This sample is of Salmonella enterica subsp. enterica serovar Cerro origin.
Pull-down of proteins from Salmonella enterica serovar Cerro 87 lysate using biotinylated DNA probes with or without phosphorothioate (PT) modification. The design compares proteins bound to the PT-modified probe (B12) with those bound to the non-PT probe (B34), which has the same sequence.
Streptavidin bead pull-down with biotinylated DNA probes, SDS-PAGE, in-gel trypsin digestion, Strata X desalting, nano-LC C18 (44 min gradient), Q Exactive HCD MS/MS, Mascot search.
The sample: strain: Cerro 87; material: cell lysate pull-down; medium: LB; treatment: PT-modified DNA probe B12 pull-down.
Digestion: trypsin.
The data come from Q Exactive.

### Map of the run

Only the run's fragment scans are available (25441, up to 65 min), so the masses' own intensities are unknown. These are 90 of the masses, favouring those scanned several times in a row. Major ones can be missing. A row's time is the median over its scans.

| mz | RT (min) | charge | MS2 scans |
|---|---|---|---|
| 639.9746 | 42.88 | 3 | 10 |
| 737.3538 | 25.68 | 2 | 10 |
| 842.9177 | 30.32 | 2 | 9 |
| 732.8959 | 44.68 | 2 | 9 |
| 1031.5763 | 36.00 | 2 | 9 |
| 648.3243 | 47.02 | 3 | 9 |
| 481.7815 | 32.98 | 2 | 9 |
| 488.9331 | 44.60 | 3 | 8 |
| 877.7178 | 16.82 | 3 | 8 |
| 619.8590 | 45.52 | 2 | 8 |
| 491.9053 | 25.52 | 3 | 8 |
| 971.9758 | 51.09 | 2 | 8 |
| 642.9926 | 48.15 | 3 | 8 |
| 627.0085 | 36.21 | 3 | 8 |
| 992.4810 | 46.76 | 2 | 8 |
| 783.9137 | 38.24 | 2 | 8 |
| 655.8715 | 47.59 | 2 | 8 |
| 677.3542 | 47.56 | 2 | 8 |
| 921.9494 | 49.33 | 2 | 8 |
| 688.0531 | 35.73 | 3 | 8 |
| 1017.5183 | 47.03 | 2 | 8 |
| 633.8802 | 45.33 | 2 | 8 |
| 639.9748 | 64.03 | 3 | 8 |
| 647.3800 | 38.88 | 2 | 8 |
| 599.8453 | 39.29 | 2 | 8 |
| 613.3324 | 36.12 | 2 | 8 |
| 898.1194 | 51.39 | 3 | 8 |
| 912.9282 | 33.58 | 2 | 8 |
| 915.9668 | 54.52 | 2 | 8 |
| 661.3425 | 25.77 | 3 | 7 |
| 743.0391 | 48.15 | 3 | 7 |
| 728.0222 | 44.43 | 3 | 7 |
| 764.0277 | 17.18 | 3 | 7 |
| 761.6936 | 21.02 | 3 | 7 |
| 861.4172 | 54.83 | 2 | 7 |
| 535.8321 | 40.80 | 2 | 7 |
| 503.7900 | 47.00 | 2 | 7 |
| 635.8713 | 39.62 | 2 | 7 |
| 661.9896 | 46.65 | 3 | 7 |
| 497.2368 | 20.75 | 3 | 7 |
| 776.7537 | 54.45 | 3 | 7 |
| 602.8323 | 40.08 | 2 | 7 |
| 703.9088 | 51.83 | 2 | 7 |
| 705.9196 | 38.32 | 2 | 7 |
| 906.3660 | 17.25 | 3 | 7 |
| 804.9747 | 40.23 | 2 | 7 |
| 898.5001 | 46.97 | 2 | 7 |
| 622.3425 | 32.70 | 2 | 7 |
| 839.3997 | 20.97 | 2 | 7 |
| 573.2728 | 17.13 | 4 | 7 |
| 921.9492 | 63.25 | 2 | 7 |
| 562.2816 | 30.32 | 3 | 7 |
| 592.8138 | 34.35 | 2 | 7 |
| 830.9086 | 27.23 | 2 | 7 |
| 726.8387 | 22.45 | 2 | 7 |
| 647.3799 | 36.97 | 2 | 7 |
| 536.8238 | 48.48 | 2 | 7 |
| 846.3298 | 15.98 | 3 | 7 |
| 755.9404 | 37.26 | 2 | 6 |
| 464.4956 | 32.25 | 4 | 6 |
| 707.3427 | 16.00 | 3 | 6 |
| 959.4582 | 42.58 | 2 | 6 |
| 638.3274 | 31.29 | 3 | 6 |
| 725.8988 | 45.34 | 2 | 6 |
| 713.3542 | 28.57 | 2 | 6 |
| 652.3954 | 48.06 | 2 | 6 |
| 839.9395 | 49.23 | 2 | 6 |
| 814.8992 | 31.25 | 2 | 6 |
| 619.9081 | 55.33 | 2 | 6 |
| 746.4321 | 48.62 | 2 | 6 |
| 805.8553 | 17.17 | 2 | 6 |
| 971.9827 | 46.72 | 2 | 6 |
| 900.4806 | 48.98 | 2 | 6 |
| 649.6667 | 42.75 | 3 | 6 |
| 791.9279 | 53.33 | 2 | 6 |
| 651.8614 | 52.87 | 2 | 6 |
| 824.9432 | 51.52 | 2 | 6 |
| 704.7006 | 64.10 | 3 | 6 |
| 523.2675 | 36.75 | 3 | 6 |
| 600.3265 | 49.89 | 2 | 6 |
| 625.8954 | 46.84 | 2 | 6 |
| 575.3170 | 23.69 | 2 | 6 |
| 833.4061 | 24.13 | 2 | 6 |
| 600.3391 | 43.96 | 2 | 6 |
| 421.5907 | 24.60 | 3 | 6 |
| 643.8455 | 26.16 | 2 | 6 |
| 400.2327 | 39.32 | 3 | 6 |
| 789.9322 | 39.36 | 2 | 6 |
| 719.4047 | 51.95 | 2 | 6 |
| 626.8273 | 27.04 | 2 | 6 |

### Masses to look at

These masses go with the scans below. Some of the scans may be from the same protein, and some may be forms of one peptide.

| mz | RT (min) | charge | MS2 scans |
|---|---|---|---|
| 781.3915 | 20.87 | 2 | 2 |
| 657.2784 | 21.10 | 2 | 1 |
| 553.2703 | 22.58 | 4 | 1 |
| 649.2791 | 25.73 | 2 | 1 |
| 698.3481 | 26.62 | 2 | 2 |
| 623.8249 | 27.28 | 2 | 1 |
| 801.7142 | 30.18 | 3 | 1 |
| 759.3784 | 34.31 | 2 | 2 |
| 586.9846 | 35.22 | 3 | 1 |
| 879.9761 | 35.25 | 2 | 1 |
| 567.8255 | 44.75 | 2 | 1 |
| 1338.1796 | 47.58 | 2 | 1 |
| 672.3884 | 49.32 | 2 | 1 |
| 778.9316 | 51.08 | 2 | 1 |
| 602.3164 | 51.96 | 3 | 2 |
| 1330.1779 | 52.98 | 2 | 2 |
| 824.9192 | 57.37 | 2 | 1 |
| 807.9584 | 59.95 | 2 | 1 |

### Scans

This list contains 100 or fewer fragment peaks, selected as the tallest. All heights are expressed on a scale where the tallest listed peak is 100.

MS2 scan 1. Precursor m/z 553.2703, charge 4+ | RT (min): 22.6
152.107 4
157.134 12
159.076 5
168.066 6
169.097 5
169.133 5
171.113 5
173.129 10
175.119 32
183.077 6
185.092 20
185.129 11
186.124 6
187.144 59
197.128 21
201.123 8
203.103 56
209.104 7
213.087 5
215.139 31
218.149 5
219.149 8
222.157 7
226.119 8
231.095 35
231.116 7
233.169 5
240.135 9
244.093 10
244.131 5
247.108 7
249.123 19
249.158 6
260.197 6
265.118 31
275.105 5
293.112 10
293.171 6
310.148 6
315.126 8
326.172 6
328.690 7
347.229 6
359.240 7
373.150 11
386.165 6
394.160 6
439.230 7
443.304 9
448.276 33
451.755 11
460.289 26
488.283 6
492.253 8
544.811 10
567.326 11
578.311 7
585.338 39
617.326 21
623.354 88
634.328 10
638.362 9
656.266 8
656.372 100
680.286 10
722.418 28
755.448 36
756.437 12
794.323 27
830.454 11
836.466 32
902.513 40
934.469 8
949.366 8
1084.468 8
Top candidate: ITEYEKDENGEFVAHTSLK
Probability: 0.90
Source protein: DNA-directed RNA polymerase subunit beta' (rpoC, P0A2R4)
What each peak is: {"y(2)": 260.197, "y(3)": 347.229, "y(4)": 448.276, "y(5)": 585.338, "y(5)²⁺": 293.171, "y(6)": 656.372, "y(6)²⁺": 328.690, "y(7)": 755.448, "y(8)": 902.513, "y(8)²⁺": 451.755, "b(2)": 215.139, "y(5)-H2O": 567.326, "y(6)-H2O": 638.362, "b(2)-H2O": 197.128, "b(3)-H2O": 326.172, "a(2)": 187.144, "internal AHT": 310.148, "internal TEY": 394.160, "internal HTSL": 439.230}

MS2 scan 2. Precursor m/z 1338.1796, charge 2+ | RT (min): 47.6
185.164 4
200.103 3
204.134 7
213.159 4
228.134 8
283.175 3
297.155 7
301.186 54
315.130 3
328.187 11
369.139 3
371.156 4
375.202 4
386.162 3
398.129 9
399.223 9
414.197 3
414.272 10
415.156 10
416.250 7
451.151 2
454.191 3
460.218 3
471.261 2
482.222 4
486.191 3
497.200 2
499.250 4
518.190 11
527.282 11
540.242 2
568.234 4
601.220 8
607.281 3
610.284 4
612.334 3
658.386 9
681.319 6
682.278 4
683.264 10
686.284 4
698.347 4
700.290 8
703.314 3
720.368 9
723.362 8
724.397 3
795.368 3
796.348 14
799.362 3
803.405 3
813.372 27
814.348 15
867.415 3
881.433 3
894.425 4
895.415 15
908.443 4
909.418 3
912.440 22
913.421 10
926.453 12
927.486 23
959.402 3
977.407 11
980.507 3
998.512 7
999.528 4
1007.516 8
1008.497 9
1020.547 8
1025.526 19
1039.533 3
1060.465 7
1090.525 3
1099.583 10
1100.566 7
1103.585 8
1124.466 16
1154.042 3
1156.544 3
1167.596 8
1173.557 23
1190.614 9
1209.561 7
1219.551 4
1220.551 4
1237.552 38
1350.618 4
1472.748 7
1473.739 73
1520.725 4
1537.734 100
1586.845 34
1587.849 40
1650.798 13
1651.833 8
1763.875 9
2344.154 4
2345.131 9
Top candidate: IVDAQGNDVLIPGTDM(+15.99)PAQYFLPGK
Probability: 0.99
Source protein: DNA-directed RNA polymerase subunit beta' (rpoC, P0A2R4)
What each peak is: {"y(2)": 204.134, "y(3)": 301.186, "y(4)": 414.272, "y(6)": 724.397, "y(9)": 1020.547, "y(10)": 1167.596, "y(14)": 1537.734, "b(2)": 213.159, "b(3)": 328.187, "b(4)": 399.223, "b(5)": 527.282, "b(7)": 698.347, "b(8)": 813.372, "b(9)": 912.440, "b(10)": 1025.526, "y(3)-H2O": 283.175, "y(10)-CH4SO": 1103.585, "y(14)-CH4SO": 1473.739, "b(7)-NH3": 681.319, "b(8)-H2O": 795.368, "b(8)-NH3": 796.348, "b(9)-H2O": 894.425, "b(9)-NH3": 895.415, "b(10)-H2O": 1007.516, "b(10)-NH3": 1008.497, "a(2)": 185.164, "internal PAQ": 297.155, "internal DAQ": 315.130, "internal PGTD": 371.156, "internal VDAQ": 414.197, "internal QGND": 415.156, "internal PAQY": 460.218, "internal PGTDM(+15.99)": 518.190, "internal PAQYFL": 720.368}

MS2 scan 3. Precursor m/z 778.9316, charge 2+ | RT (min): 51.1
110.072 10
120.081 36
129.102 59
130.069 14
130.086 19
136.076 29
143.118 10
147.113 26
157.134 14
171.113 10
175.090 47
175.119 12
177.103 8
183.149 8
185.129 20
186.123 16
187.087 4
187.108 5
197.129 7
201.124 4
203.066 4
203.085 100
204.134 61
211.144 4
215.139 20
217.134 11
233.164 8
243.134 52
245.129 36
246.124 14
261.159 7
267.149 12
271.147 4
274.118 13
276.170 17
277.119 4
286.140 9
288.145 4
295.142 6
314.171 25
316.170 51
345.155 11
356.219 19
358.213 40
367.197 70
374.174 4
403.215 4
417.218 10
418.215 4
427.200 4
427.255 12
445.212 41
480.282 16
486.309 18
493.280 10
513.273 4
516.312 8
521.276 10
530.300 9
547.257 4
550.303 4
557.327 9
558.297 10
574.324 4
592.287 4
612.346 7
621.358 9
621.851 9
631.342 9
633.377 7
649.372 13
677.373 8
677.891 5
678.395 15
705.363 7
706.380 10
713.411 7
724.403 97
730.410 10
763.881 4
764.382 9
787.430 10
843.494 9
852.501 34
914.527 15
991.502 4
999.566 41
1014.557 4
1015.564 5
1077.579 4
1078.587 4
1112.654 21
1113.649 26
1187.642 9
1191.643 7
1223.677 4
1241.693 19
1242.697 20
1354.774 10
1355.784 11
Top candidate: MALELFKPFIYGK
Probability: 0.99
Source protein: DNA-directed RNA polymerase subunit beta' (rpoC, P0A2R4)
What each peak is: {"y(1)": 147.113, "y(2)": 204.134, "y(3)": 367.197, "y(4)": 480.282, "y(6)": 724.403, "y(7)": 852.501, "y(8)": 999.566, "y(9)": 1112.654, "y(10)": 1241.693, "y(11)": 1354.774, "y(11)²⁺": 677.891, "y(12)²⁺": 713.411, "b(2)": 203.085, "b(3)": 316.170, "b(4)": 445.212, "b(5)": 558.297, "b(6)": 705.363, "b(9)": 1077.579, "b(11)²⁺": 677.373, "y(1)-H2O": 129.102, "y(1)-NH3": 130.086, "y(2)-H2O": 186.123, "y(2)-NH3": 187.108, "y(10)-H2O": 1223.677, "y(10)-H2O²⁺": 612.346, "b(4)-H2O": 427.200, "a(2)": 175.090, "a(4)": 417.218, "a(5)": 530.300, "internal AL-CO": 157.134, "internal AL": 185.129, "internal LE-CO": 215.139, "internal PF-CO": 217.134, "internal LF-CO": 233.164, "internal LE": 243.134, "internal PF": 245.129, "internal LF": 261.159, "internal FK": 276.170, "internal ALE": 314.171, "internal LEL": 356.219, "internal PFI": 358.213, "internal ALEL": 427.255, "internal LFKP": 486.309, "internal PFIY": 521.276, "imm F": 120.081, "imm Y": 136.076, "b(9)+i": 1078.587, "y(9)+i": 1113.649, "y(10)+i": 1242.697, "y(11)+i": 1355.784}

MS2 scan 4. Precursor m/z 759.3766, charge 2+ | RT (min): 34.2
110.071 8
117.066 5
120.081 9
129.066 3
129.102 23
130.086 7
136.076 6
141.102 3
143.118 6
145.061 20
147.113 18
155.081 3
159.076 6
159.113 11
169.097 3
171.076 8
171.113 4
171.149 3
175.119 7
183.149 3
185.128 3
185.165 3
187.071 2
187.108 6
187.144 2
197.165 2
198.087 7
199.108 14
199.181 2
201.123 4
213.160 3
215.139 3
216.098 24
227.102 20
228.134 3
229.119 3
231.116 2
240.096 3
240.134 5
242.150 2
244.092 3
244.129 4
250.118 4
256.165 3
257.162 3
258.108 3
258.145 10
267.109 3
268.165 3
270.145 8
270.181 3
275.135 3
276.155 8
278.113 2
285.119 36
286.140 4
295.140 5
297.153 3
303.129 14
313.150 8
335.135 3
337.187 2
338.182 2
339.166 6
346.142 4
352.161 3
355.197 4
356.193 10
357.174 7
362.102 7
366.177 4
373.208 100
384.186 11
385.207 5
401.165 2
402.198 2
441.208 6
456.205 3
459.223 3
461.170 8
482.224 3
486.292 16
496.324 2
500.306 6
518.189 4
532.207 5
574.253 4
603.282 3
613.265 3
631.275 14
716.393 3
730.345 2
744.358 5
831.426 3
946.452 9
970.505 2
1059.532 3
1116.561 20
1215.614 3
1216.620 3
Top candidate: SGASVGIDDMVIPEK
Probability: 0.99
Source protein: DNA-directed RNA polymerase subunit beta' (rpoC, P0A2R4)
What each peak is: {"y(1)": 147.113, "y(2)": 276.155, "y(3)": 373.208, "y(4)": 486.292, "y(6)": 716.393, "y(7)": 831.426, "y(8)": 946.452, "y(9)": 1059.532, "y(10)": 1116.561, "b(2)": 145.061, "b(3)": 216.098, "b(4)": 303.129, "b(5)": 402.198, "b(6)": 459.223, "y(1)-H2O": 129.102, "y(1)-NH3": 130.086, "y(2)-H2O": 258.145, "y(3)-H2O": 355.197, "b(3)-H2O": 198.087, "b(4)-H2O": 285.119, "b(5)-H2O": 384.186, "b(6)-H2O": 441.208, "a(2)": 117.066, "a(4)": 275.135, "internal GA": 129.066, "internal GI-CO": 143.118, "internal AS": 159.076, "internal SV-CO": 159.113, "internal SV-H2O": 169.097, "internal GI": 171.113, "internal VI-CO": 185.165, "internal SV": 187.108, "internal PE-CO": 199.108, "internal ID-CO": 201.123, "internal VI": 213.160, "internal PE": 227.102, "internal ID": 229.119, "internal MV": 231.116, "internal SVG": 244.129, "internal VGI": 270.181, "internal GID": 286.140, "internal DMV": 346.142, "internal DDM": 362.102, "internal VGID": 385.207, "internal GIDD": 401.165, "internal DDMV": 461.170}

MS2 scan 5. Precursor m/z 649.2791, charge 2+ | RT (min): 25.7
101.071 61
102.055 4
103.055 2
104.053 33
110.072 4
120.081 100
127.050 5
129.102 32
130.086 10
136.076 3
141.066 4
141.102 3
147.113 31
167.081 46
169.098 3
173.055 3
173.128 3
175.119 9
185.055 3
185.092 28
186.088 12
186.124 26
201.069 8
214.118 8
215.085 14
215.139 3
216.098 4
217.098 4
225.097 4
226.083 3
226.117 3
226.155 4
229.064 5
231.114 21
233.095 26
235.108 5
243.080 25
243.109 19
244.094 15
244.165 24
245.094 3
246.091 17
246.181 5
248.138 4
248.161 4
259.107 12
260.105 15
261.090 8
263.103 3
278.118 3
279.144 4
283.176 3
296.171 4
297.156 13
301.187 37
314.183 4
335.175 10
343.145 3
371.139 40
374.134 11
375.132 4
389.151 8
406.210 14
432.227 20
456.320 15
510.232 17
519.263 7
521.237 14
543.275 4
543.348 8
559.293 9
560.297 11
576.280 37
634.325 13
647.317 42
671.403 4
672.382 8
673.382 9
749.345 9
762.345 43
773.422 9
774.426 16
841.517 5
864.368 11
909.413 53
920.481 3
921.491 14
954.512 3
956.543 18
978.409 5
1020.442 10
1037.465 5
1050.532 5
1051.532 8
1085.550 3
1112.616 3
Top candidate: EMQFDAGSMGPK
Probability: 0.99
Source protein: Carbamate kinase (arcC, A0A2T9QDK8)
What each peak is: {"y(1)": 147.113, "y(2)": 244.165, "y(3)": 301.187, "y(4)": 432.227, "y(5)": 519.263, "y(6)": 576.280, "y(7)": 647.317, "y(8)": 762.345, "y(9)": 909.413, "y(10)": 1037.465, "b(2)": 261.090, "b(3)": 389.151, "y(1)-H2O": 129.102, "y(1)-NH3": 130.086, "y(2)-H2O": 226.155, "y(3)-H2O": 283.176, "y(10)-NH3": 1020.442, "y(10)-H2O²⁺": 510.232, "b(2)-H2O": 243.080, "b(3)-H2O": 371.139, "a(1)": 102.055, "a(2)": 233.095, "internal AGS": 216.098, "internal FD-CO": 235.108, "internal DAG": 244.094, "internal MQ": 260.105, "internal FD": 263.103, "imm Q": 101.071, "imm M": 104.053, "imm F": 120.081}
Likely interfering peptide: ANGVDGLQSPIVK, 2+, precursor 649.36. Ions: b(2) 186.088, b(3) 243.109, y(2) 246.181, y(4) 456.320, y(5) 543.348, y(6) 671.403, y(8) 841.517, y(9) 956.543

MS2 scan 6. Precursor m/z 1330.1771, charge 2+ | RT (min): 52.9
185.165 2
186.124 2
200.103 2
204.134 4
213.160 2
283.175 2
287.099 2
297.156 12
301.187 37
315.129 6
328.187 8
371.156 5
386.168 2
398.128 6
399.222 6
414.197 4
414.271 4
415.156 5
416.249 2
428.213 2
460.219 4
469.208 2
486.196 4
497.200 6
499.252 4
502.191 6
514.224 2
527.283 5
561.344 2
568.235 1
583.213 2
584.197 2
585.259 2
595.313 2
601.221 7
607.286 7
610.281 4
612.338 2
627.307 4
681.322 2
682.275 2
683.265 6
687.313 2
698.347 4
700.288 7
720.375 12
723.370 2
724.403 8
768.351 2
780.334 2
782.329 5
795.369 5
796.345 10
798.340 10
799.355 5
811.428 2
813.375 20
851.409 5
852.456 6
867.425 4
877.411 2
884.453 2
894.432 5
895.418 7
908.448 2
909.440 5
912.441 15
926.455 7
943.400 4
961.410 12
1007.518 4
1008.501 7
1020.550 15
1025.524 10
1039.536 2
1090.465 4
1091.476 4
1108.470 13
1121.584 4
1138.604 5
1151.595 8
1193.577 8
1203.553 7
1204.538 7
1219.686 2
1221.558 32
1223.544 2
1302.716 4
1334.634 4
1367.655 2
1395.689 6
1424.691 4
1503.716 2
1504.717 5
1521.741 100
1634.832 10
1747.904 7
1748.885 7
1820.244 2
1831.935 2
Relative to scan 2, this peptide measures about 16.00 Da lighter. Shared peaks include that scan's b(8), b(9), b(10), y(2), y(3), y(4), y(6) and y(9). Moved by the same mass: that scan's y(10) to 1151.595, y(14) to 1521.741.
Top candidate: IVDAQGNDVLIPGTDMPAQYFLPGK
Probability: 0.99
Source protein: DNA-directed RNA polymerase subunit beta' (rpoC, P0A2R4)
What each peak is: {"y(2)": 204.134, "y(3)": 301.187, "y(4)": 414.271, "y(5)": 561.344, "y(6)": 724.403, "y(7)": 852.456, "y(9)": 1020.550, "y(10)": 1151.595, "y(12)": 1367.655, "y(13)": 1424.691, "y(14)": 1521.741, "y(15)": 1634.832, "y(16)": 1747.904, "b(2)": 213.160, "b(3)": 328.187, "b(4)": 399.222, "b(5)": 527.283, "b(7)": 698.347, "b(8)": 813.375, "b(9)": 912.441, "b(10)": 1025.524, "b(11)": 1138.604, "y(2)-H2O": 186.124, "y(3)-H2O": 283.175, "y(14)-H2O": 1503.716, "y(14)-NH3": 1504.717, "b(7)-NH3": 681.322, "b(8)-H2O": 795.369, "b(8)-NH3": 796.345, "b(9)-H2O": 894.432, "b(9)-NH3": 895.418, "b(10)-H2O": 1007.518, "b(10)-NH3": 1008.501, "b(11)-NH3": 1121.584, "a(2)": 185.165, "a(9)": 884.453, "internal AQ": 200.103, "internal GND": 287.099, "internal PAQ": 297.156, "internal DAQ": 315.129, "internal PGTD": 371.156, "internal GNDV": 386.168, "internal VDAQ": 414.197, "internal QGND": 415.156, "internal PAQY": 460.219, "internal PAQYF": 607.286, "internal PAQYFL": 720.375}

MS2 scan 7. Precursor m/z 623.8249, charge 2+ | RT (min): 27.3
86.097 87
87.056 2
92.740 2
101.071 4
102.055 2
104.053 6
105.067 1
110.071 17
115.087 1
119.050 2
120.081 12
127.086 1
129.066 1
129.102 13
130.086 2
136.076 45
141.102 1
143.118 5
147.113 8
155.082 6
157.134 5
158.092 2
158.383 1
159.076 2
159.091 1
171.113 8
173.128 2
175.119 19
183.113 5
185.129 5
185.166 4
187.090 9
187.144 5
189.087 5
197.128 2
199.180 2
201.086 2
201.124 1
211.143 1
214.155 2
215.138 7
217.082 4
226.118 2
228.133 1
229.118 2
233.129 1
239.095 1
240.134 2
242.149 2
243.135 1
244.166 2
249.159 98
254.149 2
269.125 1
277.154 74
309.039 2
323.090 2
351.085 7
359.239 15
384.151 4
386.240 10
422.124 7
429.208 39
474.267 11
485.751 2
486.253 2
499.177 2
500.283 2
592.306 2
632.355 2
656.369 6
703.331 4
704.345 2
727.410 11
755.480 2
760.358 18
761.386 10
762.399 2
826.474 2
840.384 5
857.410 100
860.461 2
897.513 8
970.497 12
Top candidate: unassigned

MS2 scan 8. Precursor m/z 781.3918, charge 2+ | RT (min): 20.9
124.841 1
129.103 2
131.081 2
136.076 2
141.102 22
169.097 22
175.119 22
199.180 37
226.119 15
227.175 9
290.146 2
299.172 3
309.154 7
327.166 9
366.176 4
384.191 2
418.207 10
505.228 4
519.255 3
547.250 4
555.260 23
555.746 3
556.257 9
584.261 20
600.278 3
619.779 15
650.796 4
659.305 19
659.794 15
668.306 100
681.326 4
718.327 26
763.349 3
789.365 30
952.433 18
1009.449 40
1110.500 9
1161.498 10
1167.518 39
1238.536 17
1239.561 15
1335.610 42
Top candidate: LIPAGTGYAYHQDR
Probability: 0.99
Source protein: DNA-directed RNA polymerase subunit beta' (rpoC, P0A2R4)
What each peak is: {"y(1)": 175.119, "y(2)": 290.146, "y(3)": 418.207, "y(4)": 555.260, "y(5)": 718.327, "y(6)": 789.365, "y(7)": 952.433, "y(8)": 1009.449, "y(8)²⁺": 505.228, "y(9)": 1110.500, "y(9)²⁺": 555.746, "y(10)": 1167.518, "y(10)²⁺": 584.261, "y(11)²⁺": 619.779, "y(12)": 1335.610, "y(12)²⁺": 668.306, "b(2)": 227.175, "y(12)-H2O²⁺": 659.305, "y(12)-NH3²⁺": 659.794, "a(2)": 199.180, "internal PA-CO": 141.102, "internal PA": 169.097, "internal PAG": 226.119, "internal PAGT": 327.166, "internal PAGTGY": 547.250, "imm Y": 136.076}

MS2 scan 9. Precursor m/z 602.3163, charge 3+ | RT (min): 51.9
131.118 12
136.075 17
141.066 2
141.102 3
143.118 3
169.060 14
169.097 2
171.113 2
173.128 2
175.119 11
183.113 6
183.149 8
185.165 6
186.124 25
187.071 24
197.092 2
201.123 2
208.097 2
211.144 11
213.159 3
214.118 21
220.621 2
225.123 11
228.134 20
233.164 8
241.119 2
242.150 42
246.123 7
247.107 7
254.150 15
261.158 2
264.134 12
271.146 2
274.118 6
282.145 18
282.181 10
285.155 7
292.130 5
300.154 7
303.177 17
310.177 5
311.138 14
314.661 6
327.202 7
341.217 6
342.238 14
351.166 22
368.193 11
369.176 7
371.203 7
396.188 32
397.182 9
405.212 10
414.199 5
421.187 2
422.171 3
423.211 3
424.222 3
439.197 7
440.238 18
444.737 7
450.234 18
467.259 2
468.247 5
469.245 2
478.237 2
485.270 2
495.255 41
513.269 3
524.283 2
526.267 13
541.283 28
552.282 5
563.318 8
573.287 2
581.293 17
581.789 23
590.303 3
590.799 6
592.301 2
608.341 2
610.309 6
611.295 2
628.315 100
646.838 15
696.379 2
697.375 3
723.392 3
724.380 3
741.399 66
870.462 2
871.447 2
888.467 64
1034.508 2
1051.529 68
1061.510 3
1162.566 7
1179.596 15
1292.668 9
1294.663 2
Top candidate: EGLNVLQYFISTHGAR
Probability: 0.99
Source protein: DNA-directed RNA polymerase subunit beta' (rpoC, P0A2R4)
What each peak is: {"y(1)": 175.119, "y(3)": 303.177, "y(4)": 440.238, "y(4)²⁺": 220.621, "y(5)": 541.283, "y(5)²⁺": 271.146, "y(6)": 628.315, "y(6)²⁺": 314.661, "y(7)": 741.399, "y(7)²⁺": 371.203, "y(8)": 888.467, "y(8)²⁺": 444.737, "y(9)": 1051.529, "y(9)²⁺": 526.267, "y(10)": 1179.596, "y(10)²⁺": 590.303, "y(11)": 1292.668, "y(11)²⁺": 646.838, "y(12)²⁺": 696.379, "b(2)": 187.071, "b(3)": 300.154, "b(4)": 414.199, "b(5)": 513.269, "y(4)-NH3": 423.211, "y(6)-H2O": 610.309, "y(6)-NH3": 611.295, "y(7)-H2O": 723.392, "y(7)-NH3": 724.380, "y(8)-H2O": 870.462, "y(8)-NH3": 871.447, "y(9)-NH3": 1034.508, "y(10)-NH3": 1162.566, "y(10)-H2O²⁺": 581.293, "y(10)-NH3²⁺": 581.789, "b(2)-H2O": 169.060, "b(3)-H2O": 282.145, "b(4)-H2O": 396.188, "b(5)-H2O": 495.255, "b(6)-H2O": 608.341, "a(5)": 485.270, "internal GL-CO": 143.118, "internal GL": 171.113, "internal IS-CO": 173.128, "internal IS-H2O": 183.113, "internal VL-CO": 185.165, "internal NV-CO": 186.124, "internal IS": 201.123, "internal VL": 213.159, "internal NV": 214.118, "internal LN": 228.134, "internal FI-CO": 233.164, "internal LQ": 242.150, "internal FI": 261.158, "internal QY-CO": 264.134, "internal GLN": 285.155, "internal QY": 292.130, "internal YF": 311.138, "internal LNV": 327.202, "internal VLQ": 341.217, "internal LQY": 405.212, "internal YFI": 424.222, "internal QYF": 439.197, "internal LQYF": 552.282, "imm Y": 136.075}

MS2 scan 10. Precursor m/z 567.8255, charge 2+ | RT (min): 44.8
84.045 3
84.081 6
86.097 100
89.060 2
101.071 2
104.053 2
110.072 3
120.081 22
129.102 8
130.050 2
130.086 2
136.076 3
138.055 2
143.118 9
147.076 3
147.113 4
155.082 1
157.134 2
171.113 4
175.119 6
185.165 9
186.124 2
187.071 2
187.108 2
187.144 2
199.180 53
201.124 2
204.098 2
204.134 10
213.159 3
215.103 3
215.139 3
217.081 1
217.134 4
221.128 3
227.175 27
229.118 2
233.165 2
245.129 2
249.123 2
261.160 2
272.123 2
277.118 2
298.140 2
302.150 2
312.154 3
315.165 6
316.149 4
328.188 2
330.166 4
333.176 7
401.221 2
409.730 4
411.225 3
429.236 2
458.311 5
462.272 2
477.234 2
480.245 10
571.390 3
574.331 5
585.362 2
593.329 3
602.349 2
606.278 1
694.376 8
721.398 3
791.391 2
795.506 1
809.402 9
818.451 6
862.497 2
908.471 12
Top candidate: LLVDTLFEGK
Probability: 0.99
Source protein: Transcriptional regulator DagR (dagR, A0A2T9Q949)
What each peak is: {"y(1)": 147.113, "y(2)": 204.134, "y(3)": 333.176, "y(4)": 480.245, "y(5)": 593.329, "y(6)": 694.376, "y(7)": 809.402, "y(8)": 908.471, "b(2)": 227.175, "y(1)-H2O": 129.102, "y(1)-NH3": 130.086, "y(2)-H2O": 186.124, "y(2)-NH3": 187.108, "y(3)-H2O": 315.165, "y(3)-NH3": 316.149, "y(7)-H2O": 791.391, "a(2)": 199.180, "internal LV-CO": 185.165, "internal EG": 187.071, "internal TL-CO": 187.144, "internal LV": 213.159, "internal VD": 215.103, "internal TL": 215.139, "internal DT": 217.081, "internal LF-CO": 233.165, "internal FE-CO": 249.123, "internal LF": 261.160, "internal FE": 277.118, "internal DTL-H2O": 312.154, "internal LVD": 328.188, "internal DTL": 330.166, "internal LVDT": 429.236, "internal DTLF": 477.234, "imm E-H2O": 84.045, "imm K-NH3": 84.081, "imm L/I": 86.097, "imm F": 120.081}

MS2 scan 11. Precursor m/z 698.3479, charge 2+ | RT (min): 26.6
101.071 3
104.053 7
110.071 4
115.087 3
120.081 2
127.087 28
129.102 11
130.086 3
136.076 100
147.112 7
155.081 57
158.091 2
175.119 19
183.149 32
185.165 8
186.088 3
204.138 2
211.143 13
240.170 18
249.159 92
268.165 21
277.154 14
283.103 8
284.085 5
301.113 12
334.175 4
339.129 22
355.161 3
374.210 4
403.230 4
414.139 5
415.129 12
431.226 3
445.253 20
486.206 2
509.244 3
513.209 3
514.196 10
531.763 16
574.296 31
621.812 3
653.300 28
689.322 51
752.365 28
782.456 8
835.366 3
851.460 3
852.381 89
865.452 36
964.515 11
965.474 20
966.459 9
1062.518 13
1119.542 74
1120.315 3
Top candidate: YIGPIYDEAQAR
Probability: 0.99
Source protein: Carbamate kinase (arcC, A0A2T9QDK8)
What each peak is: {"y(1)": 175.119, "y(3)": 374.210, "y(4)": 445.253, "y(5)": 574.296, "y(6)": 689.322, "y(7)": 852.381, "y(8)": 965.474, "y(9)": 1062.518, "y(9)²⁺": 531.763, "y(10)": 1119.542, "b(2)": 277.154, "b(3)": 334.175, "b(4)": 431.226, "y(1)-NH3": 158.091, "y(7)-NH3": 835.366, "a(2)": 249.159, "a(4)": 403.230, "internal GP-CO": 127.087, "internal GP": 155.081, "internal PI-CO": 183.149, "internal PI": 211.143, "internal IGP": 268.165, "imm Q": 101.071, "imm Y": 136.076}

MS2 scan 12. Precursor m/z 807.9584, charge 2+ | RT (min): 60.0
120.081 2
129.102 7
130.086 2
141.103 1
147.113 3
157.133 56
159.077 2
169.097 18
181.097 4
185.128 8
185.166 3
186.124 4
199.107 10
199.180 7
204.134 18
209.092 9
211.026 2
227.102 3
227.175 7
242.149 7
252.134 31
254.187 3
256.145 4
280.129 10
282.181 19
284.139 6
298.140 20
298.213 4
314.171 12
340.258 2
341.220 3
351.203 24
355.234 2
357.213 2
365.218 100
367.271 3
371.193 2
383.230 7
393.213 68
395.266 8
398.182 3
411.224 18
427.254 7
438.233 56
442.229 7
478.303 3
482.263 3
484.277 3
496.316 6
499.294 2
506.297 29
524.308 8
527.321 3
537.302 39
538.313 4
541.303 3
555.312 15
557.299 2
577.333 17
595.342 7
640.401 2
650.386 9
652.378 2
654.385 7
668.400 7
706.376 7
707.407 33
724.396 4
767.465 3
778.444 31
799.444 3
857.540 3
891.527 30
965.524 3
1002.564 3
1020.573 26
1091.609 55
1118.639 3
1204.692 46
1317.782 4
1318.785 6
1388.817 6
Top candidate: EPAILAEIAGIVSFGK
Probability: 0.99
Source protein: DNA-directed RNA polymerase subunit beta' (rpoC, P0A2R4)
What each peak is: {"y(1)": 147.113, "y(2)": 204.134, "y(3)": 351.203, "y(4)": 438.233, "y(5)": 537.302, "y(6)": 650.386, "y(7)": 707.407, "y(8)": 778.444, "y(9)": 891.527, "y(10)": 1020.573, "y(11)": 1091.609, "y(12)": 1204.692, "y(13)": 1317.782, "y(14)": 1388.817, "b(2)": 227.102, "b(3)": 298.140, "b(4)": 411.224, "b(5)": 524.308, "b(6)": 595.342, "b(10)": 965.524, "y(1)-H2O": 129.102, "y(1)-NH3": 130.086, "y(2)-H2O": 186.124, "y(10)-H2O": 1002.564, "b(2)-H2O": 209.092, "b(3)-H2O": 280.129, "b(4)-H2O": 393.213, "b(5)-H2O": 506.297, "b(6)-H2O": 577.333, "b(7)-H2O": 706.376, "a(2)": 199.107, "a(4)": 383.230, "p-NH3²⁺": 799.444, "internal PA-CO": 141.103, "internal AI-CO": 157.133, "internal PA": 169.097, "internal AI": 185.128, "internal IL-CO": 199.180, "internal IL": 227.175, "internal IAG": 242.149, "internal PAI": 282.181, "internal AIL": 298.213, "internal LAE": 314.171, "internal AGIV": 341.220, "internal IAGI": 355.234, "internal GIVS": 357.213, "internal EIAG": 371.193, "internal PAIL": 395.266, "internal ILAE": 427.254, "imm F": 120.081}

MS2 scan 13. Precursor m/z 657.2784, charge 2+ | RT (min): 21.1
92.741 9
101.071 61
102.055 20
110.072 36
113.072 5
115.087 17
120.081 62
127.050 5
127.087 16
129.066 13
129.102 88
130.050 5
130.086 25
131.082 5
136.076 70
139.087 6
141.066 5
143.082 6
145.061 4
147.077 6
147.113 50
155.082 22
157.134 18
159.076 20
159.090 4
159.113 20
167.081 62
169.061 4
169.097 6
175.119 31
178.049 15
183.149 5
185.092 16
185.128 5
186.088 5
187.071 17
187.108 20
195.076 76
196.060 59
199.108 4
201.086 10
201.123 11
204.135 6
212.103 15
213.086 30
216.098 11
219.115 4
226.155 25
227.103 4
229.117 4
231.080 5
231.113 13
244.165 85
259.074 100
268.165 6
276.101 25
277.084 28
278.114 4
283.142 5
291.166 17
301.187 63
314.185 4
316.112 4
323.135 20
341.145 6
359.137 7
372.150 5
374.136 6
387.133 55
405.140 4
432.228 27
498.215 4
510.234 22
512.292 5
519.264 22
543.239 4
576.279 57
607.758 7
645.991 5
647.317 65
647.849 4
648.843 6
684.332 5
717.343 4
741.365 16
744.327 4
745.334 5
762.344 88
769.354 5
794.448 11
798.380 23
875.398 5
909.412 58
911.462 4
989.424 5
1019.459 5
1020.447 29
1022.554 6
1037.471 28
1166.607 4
Compared with scan 5, the neutral mass is about 16.00 Da heavier. Shared peaks include that scan's y(3), y(4), y(5), y(6), y(7), y(8), y(9) and y(10). Shifted by that mass: scan 5's b(2) to 277.084, b(3) to 405.140.
Top candidate: EM(+15.99)QFDAGSMGPK
Probability: 0.99
Source protein: Carbamate kinase (arcC, A0A2T9QDK8)
What each peak is: {"y(1)": 147.113, "y(2)": 244.165, "y(3)": 301.187, "y(4)": 432.228, "y(5)": 519.264, "y(6)": 576.279, "y(7)": 647.317, "y(8)": 762.344, "y(9)": 909.412, "y(10)": 1037.471, "b(2)": 277.084, "b(3)": 405.140, "y(1)-H2O": 129.102, "y(1)-NH3": 130.086, "y(2)-H2O": 226.155, "y(8)-H2O": 744.327, "y(10)-H2O": 1019.459, "y(10)-NH3": 1020.447, "y(10)-H2O²⁺": 510.234, "b(2)-CH4SO": 213.086, "b(2)-H2O": 259.074, "b(3)-CH4SO": 341.145, "b(3)-H2O": 387.133, "a(1)": 102.055, "internal GS-H2O": 127.050, "internal GP-CO": 127.087, "internal AG": 129.066, "internal GS": 145.061, "internal GP": 155.082, "internal DA-CO": 159.076, "internal DA": 187.071, "internal AGS": 216.098, "internal M(+15.99)Q": 276.101, "imm Q": 101.071, "imm F": 120.081}

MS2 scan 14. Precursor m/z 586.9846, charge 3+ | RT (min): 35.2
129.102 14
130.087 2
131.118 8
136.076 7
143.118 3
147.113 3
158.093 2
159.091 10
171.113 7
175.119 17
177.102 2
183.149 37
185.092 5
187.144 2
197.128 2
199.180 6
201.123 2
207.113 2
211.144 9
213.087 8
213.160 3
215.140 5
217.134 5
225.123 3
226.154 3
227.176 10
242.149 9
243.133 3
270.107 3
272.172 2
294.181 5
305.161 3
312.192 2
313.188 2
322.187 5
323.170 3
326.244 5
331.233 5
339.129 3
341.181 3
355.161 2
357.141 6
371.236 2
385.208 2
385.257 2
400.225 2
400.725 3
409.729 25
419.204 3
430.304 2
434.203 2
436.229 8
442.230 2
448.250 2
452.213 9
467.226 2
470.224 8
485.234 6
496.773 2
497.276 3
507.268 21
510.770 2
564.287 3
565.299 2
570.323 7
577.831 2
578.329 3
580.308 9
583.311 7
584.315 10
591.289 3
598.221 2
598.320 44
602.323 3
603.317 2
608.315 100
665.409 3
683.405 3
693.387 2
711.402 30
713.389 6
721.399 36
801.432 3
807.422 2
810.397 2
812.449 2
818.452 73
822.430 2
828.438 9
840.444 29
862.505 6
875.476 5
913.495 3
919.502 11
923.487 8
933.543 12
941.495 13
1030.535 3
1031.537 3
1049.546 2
Top candidate: KPDGSIIETPITANFR
Probability: 0.99
Source protein: DNA-directed RNA polymerase subunit beta' (rpoC, P0A2R4)
What each peak is: {"y(1)": 175.119, "y(2)": 322.187, "y(3)": 436.229, "y(4)": 507.268, "y(5)": 608.315, "y(6)": 721.399, "y(7)": 818.452, "y(7)²⁺": 409.729, "y(8)": 919.502, "b(2)": 226.154, "b(3)": 341.181, "b(5)": 485.234, "b(6)": 598.320, "b(7)": 711.402, "b(8)": 840.444, "b(9)": 941.495, "y(1)-NH3": 158.093, "y(2)-NH3": 305.161, "y(3)-NH3": 419.204, "y(5)-NH3": 591.289, "y(7)-NH3": 801.432, "y(7)-H2O²⁺": 400.725, "y(9)-H2O": 1030.535, "b(3)-H2O": 323.170, "b(5)-H2O": 467.226, "b(6)-H2O": 580.308, "b(7)-H2O": 693.387, "b(8)-H2O": 822.430, "b(9)-H2O": 923.487, "b(10)-H2O²⁺": 510.770, "a(3)": 313.188, "a(6)": 570.323, "a(7)": 683.405, "a(8)": 812.449, "a(9)": 913.495, "internal PI-CO": 183.149, "internal PD-CO": 185.092, "internal IT-CO": 187.144, "internal IT-H2O": 197.128, "internal II-CO": 199.180, "internal SI": 201.123, "internal PI": 211.144, "internal PD": 213.087, "internal IT": 215.140, "internal IE-H2O": 225.123, "internal II": 227.176, "internal IE": 243.133, "internal PDG": 270.107, "internal TPI-H2O": 294.181, "internal TPI": 312.192, "internal PDGS": 357.141, "internal TANF": 434.203, "internal PDGSI": 470.224, "internal PDGSII": 583.311, "y(9)-H2O+i": 1031.537}

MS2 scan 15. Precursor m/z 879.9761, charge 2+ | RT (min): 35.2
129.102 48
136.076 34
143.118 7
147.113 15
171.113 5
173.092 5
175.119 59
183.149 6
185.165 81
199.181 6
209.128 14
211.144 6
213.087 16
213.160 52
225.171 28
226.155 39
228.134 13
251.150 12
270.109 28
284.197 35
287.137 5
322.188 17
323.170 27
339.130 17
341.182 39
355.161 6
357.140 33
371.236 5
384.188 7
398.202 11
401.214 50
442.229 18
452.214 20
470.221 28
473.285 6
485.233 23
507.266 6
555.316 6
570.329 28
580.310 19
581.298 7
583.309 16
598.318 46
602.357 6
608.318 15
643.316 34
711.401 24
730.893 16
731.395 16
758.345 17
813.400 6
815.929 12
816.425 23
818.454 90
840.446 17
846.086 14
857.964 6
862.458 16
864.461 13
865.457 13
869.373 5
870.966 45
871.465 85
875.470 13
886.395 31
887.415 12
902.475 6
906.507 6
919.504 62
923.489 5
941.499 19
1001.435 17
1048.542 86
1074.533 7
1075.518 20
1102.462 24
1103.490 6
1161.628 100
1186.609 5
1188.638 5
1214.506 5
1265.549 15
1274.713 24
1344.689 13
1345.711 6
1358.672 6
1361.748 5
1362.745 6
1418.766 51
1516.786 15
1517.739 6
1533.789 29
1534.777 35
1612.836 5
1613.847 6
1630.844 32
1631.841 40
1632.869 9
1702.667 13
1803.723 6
Same neutral mass as scan 14, in a different charge state and at about the same time. Recurring here: scan 14's b(8), b(9), y(1), y(2), y(4), y(5), y(7) and y(8).
Top candidate: KPDGSIIETPITANFR
Probability: 0.99
Source protein: DNA-directed RNA polymerase subunit beta' (rpoC, P0A2R4)
What each peak is: {"y(1)": 175.119, "y(2)": 322.188, "y(4)": 507.266, "y(5)": 608.318, "y(7)": 818.454, "y(8)": 919.504, "y(9)": 1048.542, "y(10)": 1161.628, "y(11)": 1274.713, "y(12)": 1361.748, "y(13)": 1418.766, "y(14)": 1533.789, "y(15)": 1630.844, "y(15)²⁺": 815.929, "b(2)": 226.155, "b(3)": 341.182, "b(4)": 398.202, "b(5)": 485.233, "b(6)": 598.318, "b(7)": 711.401, "b(8)": 840.446, "b(9)": 941.499, "y(8)-NH3": 902.475, "y(14)-NH3": 1516.786, "y(15)-H2O": 1612.836, "b(2)-NH3": 209.128, "b(3)-H2O": 323.170, "b(6)-H2O": 580.310, "b(6)-NH3": 581.298, "b(9)-H2O": 923.489, "a(6)": 570.329, "p-H2O²⁺": 870.966, "p-NH3²⁺": 871.465, "internal TA": 173.092, "internal PI-CO": 183.149, "internal PI": 211.144, "internal PD": 213.087, "internal PDG": 270.109, "internal TAN": 287.137, "internal PDGS": 357.140, "internal PDGSI": 470.221, "internal PDGSII": 583.309, "y(15)²⁺+i": 816.425, "y(12)+i": 1362.745, "y(15)-H2O+i": 1613.847, "y(15)+i": 1631.841}

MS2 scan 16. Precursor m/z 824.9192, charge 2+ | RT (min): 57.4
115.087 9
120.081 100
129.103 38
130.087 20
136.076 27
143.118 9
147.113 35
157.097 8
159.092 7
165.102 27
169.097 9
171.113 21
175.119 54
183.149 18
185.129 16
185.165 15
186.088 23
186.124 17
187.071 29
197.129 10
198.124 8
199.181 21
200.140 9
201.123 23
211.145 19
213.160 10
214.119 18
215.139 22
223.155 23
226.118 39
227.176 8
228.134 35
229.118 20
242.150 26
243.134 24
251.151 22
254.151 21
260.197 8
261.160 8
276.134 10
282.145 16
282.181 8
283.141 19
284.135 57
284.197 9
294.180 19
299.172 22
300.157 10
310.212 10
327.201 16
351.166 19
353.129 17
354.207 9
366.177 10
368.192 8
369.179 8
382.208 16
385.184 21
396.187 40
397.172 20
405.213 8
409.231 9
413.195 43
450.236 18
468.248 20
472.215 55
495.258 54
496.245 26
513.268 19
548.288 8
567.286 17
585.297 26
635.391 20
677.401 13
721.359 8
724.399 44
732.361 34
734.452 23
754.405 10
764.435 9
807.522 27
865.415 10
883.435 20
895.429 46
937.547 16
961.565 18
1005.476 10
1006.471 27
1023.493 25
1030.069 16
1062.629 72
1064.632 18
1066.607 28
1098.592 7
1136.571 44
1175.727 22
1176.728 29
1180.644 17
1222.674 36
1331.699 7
Relative to scan 9, this peptide measures about 156.10 Da lighter. The peaks in common include scan 9's b(2), b(3) and b(5). Moved by the same mass: that scan's y(4) to 284.135 (y(3) here), y(5) to 385.184 (y(4) here), y(6) to 472.215 (y(5) here), y(7) to 585.297 (y(6) here), y(8) to 732.361 (y(7) here).
Top candidate: EGLNVLQYFISTHGA
Probability: 0.99
Source protein: DNA-directed RNA polymerase subunit beta' (rpoC, P0A2R4)
What each peak is: {"y(3)": 284.135, "y(4)": 385.184, "y(5)": 472.215, "y(6)": 585.297, "y(7)": 732.361, "y(8)": 895.429, "y(9)": 1023.493, "y(10)": 1136.571, "b(2)": 187.071, "b(3)": 300.157, "b(5)": 513.268, "b(7)": 754.405, "y(6)-H2O": 567.286, "y(9)-H2O": 1005.476, "y(9)-NH3": 1006.471, "b(3)-H2O": 282.145, "b(4)-H2O": 396.187, "b(4)-NH3": 397.172, "b(5)-H2O": 495.258, "b(5)-NH3": 496.245, "internal LNV": 327.201, "internal LQY": 405.213, "imm F": 120.081, "imm Y": 136.076}

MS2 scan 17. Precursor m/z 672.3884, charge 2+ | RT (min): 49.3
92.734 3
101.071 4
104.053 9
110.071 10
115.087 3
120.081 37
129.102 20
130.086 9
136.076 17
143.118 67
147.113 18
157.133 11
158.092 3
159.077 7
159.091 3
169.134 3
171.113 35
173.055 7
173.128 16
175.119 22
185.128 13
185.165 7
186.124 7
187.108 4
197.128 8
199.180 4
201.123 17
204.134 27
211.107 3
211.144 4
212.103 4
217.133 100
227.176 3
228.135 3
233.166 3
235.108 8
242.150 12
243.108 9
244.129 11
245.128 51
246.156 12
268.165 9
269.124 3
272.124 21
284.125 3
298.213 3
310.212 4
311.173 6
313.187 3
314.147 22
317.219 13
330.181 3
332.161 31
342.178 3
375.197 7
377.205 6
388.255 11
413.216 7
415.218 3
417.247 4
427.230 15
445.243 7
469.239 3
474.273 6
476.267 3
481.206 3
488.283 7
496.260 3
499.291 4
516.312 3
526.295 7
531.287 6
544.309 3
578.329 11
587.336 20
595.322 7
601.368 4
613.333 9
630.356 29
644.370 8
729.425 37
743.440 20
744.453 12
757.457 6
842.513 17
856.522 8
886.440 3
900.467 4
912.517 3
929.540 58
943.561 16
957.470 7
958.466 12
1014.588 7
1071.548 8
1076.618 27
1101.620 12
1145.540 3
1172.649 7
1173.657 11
Top candidate: GLPFSIVNQALGK
Probability: 0.99
Source protein: DNA-directed RNA polymerase subunit beta' (rpoC, P0A2R4)
What each peak is: {"y(1)": 147.113, "y(2)": 204.134, "y(3)": 317.219, "y(4)": 388.255, "y(5)": 516.312, "y(6)": 630.356, "y(7)": 729.425, "y(8)": 842.513, "y(9)": 929.540, "y(10)": 1076.618, "y(11)": 1173.657, "y(11)²⁺": 587.336, "b(2)": 171.113, "b(3)": 268.165, "y(1)-H2O": 129.102, "y(1)-NH3": 130.086, "y(2)-H2O": 186.124, "y(2)-NH3": 187.108, "y(5)-NH3": 499.291, "y(6)-NH3": 613.333, "y(9)-NH3": 912.517, "y(11)-H2O²⁺": 578.329, "a(2)": 143.118, "internal QAL": 313.187, "internal NQA": 314.147, "internal PFS": 332.161, "internal VNQ": 342.178, "internal VNQA": 413.216, "internal NQAL": 427.230, "internal LPFS": 445.243, "internal PFSIV": 544.309, "imm Q": 101.071, "imm F": 120.081}
Likely interfering peptide: GIASASLAAILEAR, 2+, precursor 671.89. Ions: y(1) 175.119, b(3) 242.150, y(2) 246.156, y(3) 375.197, y(4) 488.283, y(5) 601.368, y(7) 743.440, y(8) 856.522, y(9) 943.561, y(10) 1014.588, y(11) 1101.620

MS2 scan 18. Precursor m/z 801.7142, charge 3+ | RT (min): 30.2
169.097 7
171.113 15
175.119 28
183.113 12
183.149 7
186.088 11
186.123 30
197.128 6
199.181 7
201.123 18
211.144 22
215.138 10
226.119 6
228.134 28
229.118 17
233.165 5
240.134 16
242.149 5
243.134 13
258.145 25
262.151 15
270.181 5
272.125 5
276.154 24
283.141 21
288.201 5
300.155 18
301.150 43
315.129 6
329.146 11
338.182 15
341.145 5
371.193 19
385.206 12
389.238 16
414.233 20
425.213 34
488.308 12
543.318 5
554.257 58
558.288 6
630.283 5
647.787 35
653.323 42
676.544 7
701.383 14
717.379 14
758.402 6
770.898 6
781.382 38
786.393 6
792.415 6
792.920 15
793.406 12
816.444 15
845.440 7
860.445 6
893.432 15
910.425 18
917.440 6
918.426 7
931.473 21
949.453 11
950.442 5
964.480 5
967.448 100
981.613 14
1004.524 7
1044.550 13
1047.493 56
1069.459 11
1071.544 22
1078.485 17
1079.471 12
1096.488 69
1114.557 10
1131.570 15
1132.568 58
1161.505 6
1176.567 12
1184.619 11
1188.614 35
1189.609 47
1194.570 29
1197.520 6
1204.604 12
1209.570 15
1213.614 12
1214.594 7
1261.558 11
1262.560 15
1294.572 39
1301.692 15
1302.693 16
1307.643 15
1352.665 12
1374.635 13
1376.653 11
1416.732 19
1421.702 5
Top candidate: KATIESAGSSDFLEGEQVEYSR
Probability: 0.99
Source protein: DNA-directed RNA polymerase subunit beta' (rpoC, P0A2R4)
What each peak is: {"y(1)": 175.119, "y(2)": 262.151, "y(3)": 425.213, "y(4)": 554.257, "y(5)": 653.323, "y(6)": 781.382, "y(7)": 910.425, "y(8)": 967.448, "y(9)": 1096.488, "y(10)": 1209.570, "b(5)": 543.318, "b(7)": 701.383, "b(8)": 758.402, "b(9)": 845.440, "b(11)": 1047.493, "b(12)": 1194.570, "b(13)": 1307.643, "y(9)-H2O": 1078.485, "y(9)-NH3": 1079.471, "b(2)-NH3": 183.113, "b(8)-NH3²⁺": 371.193, "internal LEG": 300.155, "internal GEQ": 315.129}

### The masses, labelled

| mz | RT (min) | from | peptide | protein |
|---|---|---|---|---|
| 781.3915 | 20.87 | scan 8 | LIPAGTGYAYHQDR | rpoC |
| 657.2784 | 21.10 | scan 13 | EM(+15.99)QFDAGSMGPK | arcC |
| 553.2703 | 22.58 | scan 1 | ITEYEKDENGEFVAHTSLK | rpoC |
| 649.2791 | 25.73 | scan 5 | EMQFDAGSMGPK | arcC |
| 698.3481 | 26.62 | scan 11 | YIGPIYDEAQAR | arcC |
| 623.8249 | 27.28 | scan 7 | unknown | - |
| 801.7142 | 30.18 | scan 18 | KATIESAGSSDFLEGEQVEYSR | rpoC |
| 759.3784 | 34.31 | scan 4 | SGASVGIDDMVIPEK | rpoC |
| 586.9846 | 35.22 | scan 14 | KPDGSIIETPITANFR | rpoC |
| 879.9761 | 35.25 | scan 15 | KPDGSIIETPITANFR | rpoC |
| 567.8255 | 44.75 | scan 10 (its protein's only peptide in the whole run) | LLVDTLFEGK | dagR (rests on one peptide) |
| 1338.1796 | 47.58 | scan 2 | IVDAQGNDVLIPGTDM(+15.99)PAQYFLPGK | rpoC |
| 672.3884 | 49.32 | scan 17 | GLPFSIVNQALGK | rpoC |
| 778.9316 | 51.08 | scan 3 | MALELFKPFIYGK | rpoC |
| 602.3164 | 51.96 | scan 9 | EGLNVLQYFISTHGAR | rpoC |
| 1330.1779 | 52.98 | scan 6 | IVDAQGNDVLIPGTDMPAQYFLPGK | rpoC |
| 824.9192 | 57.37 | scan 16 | EGLNVLQYFISTHGA | rpoC |
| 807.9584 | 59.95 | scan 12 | EPAILAEIAGIVSFGK | rpoC |

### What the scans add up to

- Scans 1, 2, 3, 4, 6, 8, 9, 12, 14, 15, 16, 17 and 18: 11 peptides of DNA-directed RNA polymerase subunit beta' (rpoC, P0A2R4). These scans cover residues 372-384, 552-570, 586-598, 635-649, 749-780, 1080-1104, 1152-1167, 1263-1284 and 1356-1369 of its 1407 residues.
- Scans 5, 11 and 13: 2 peptides of Carbamate kinase (arcC, A0A2T9QDK8). These scans cover residues 126-137 and 255-266 of its 310 residues.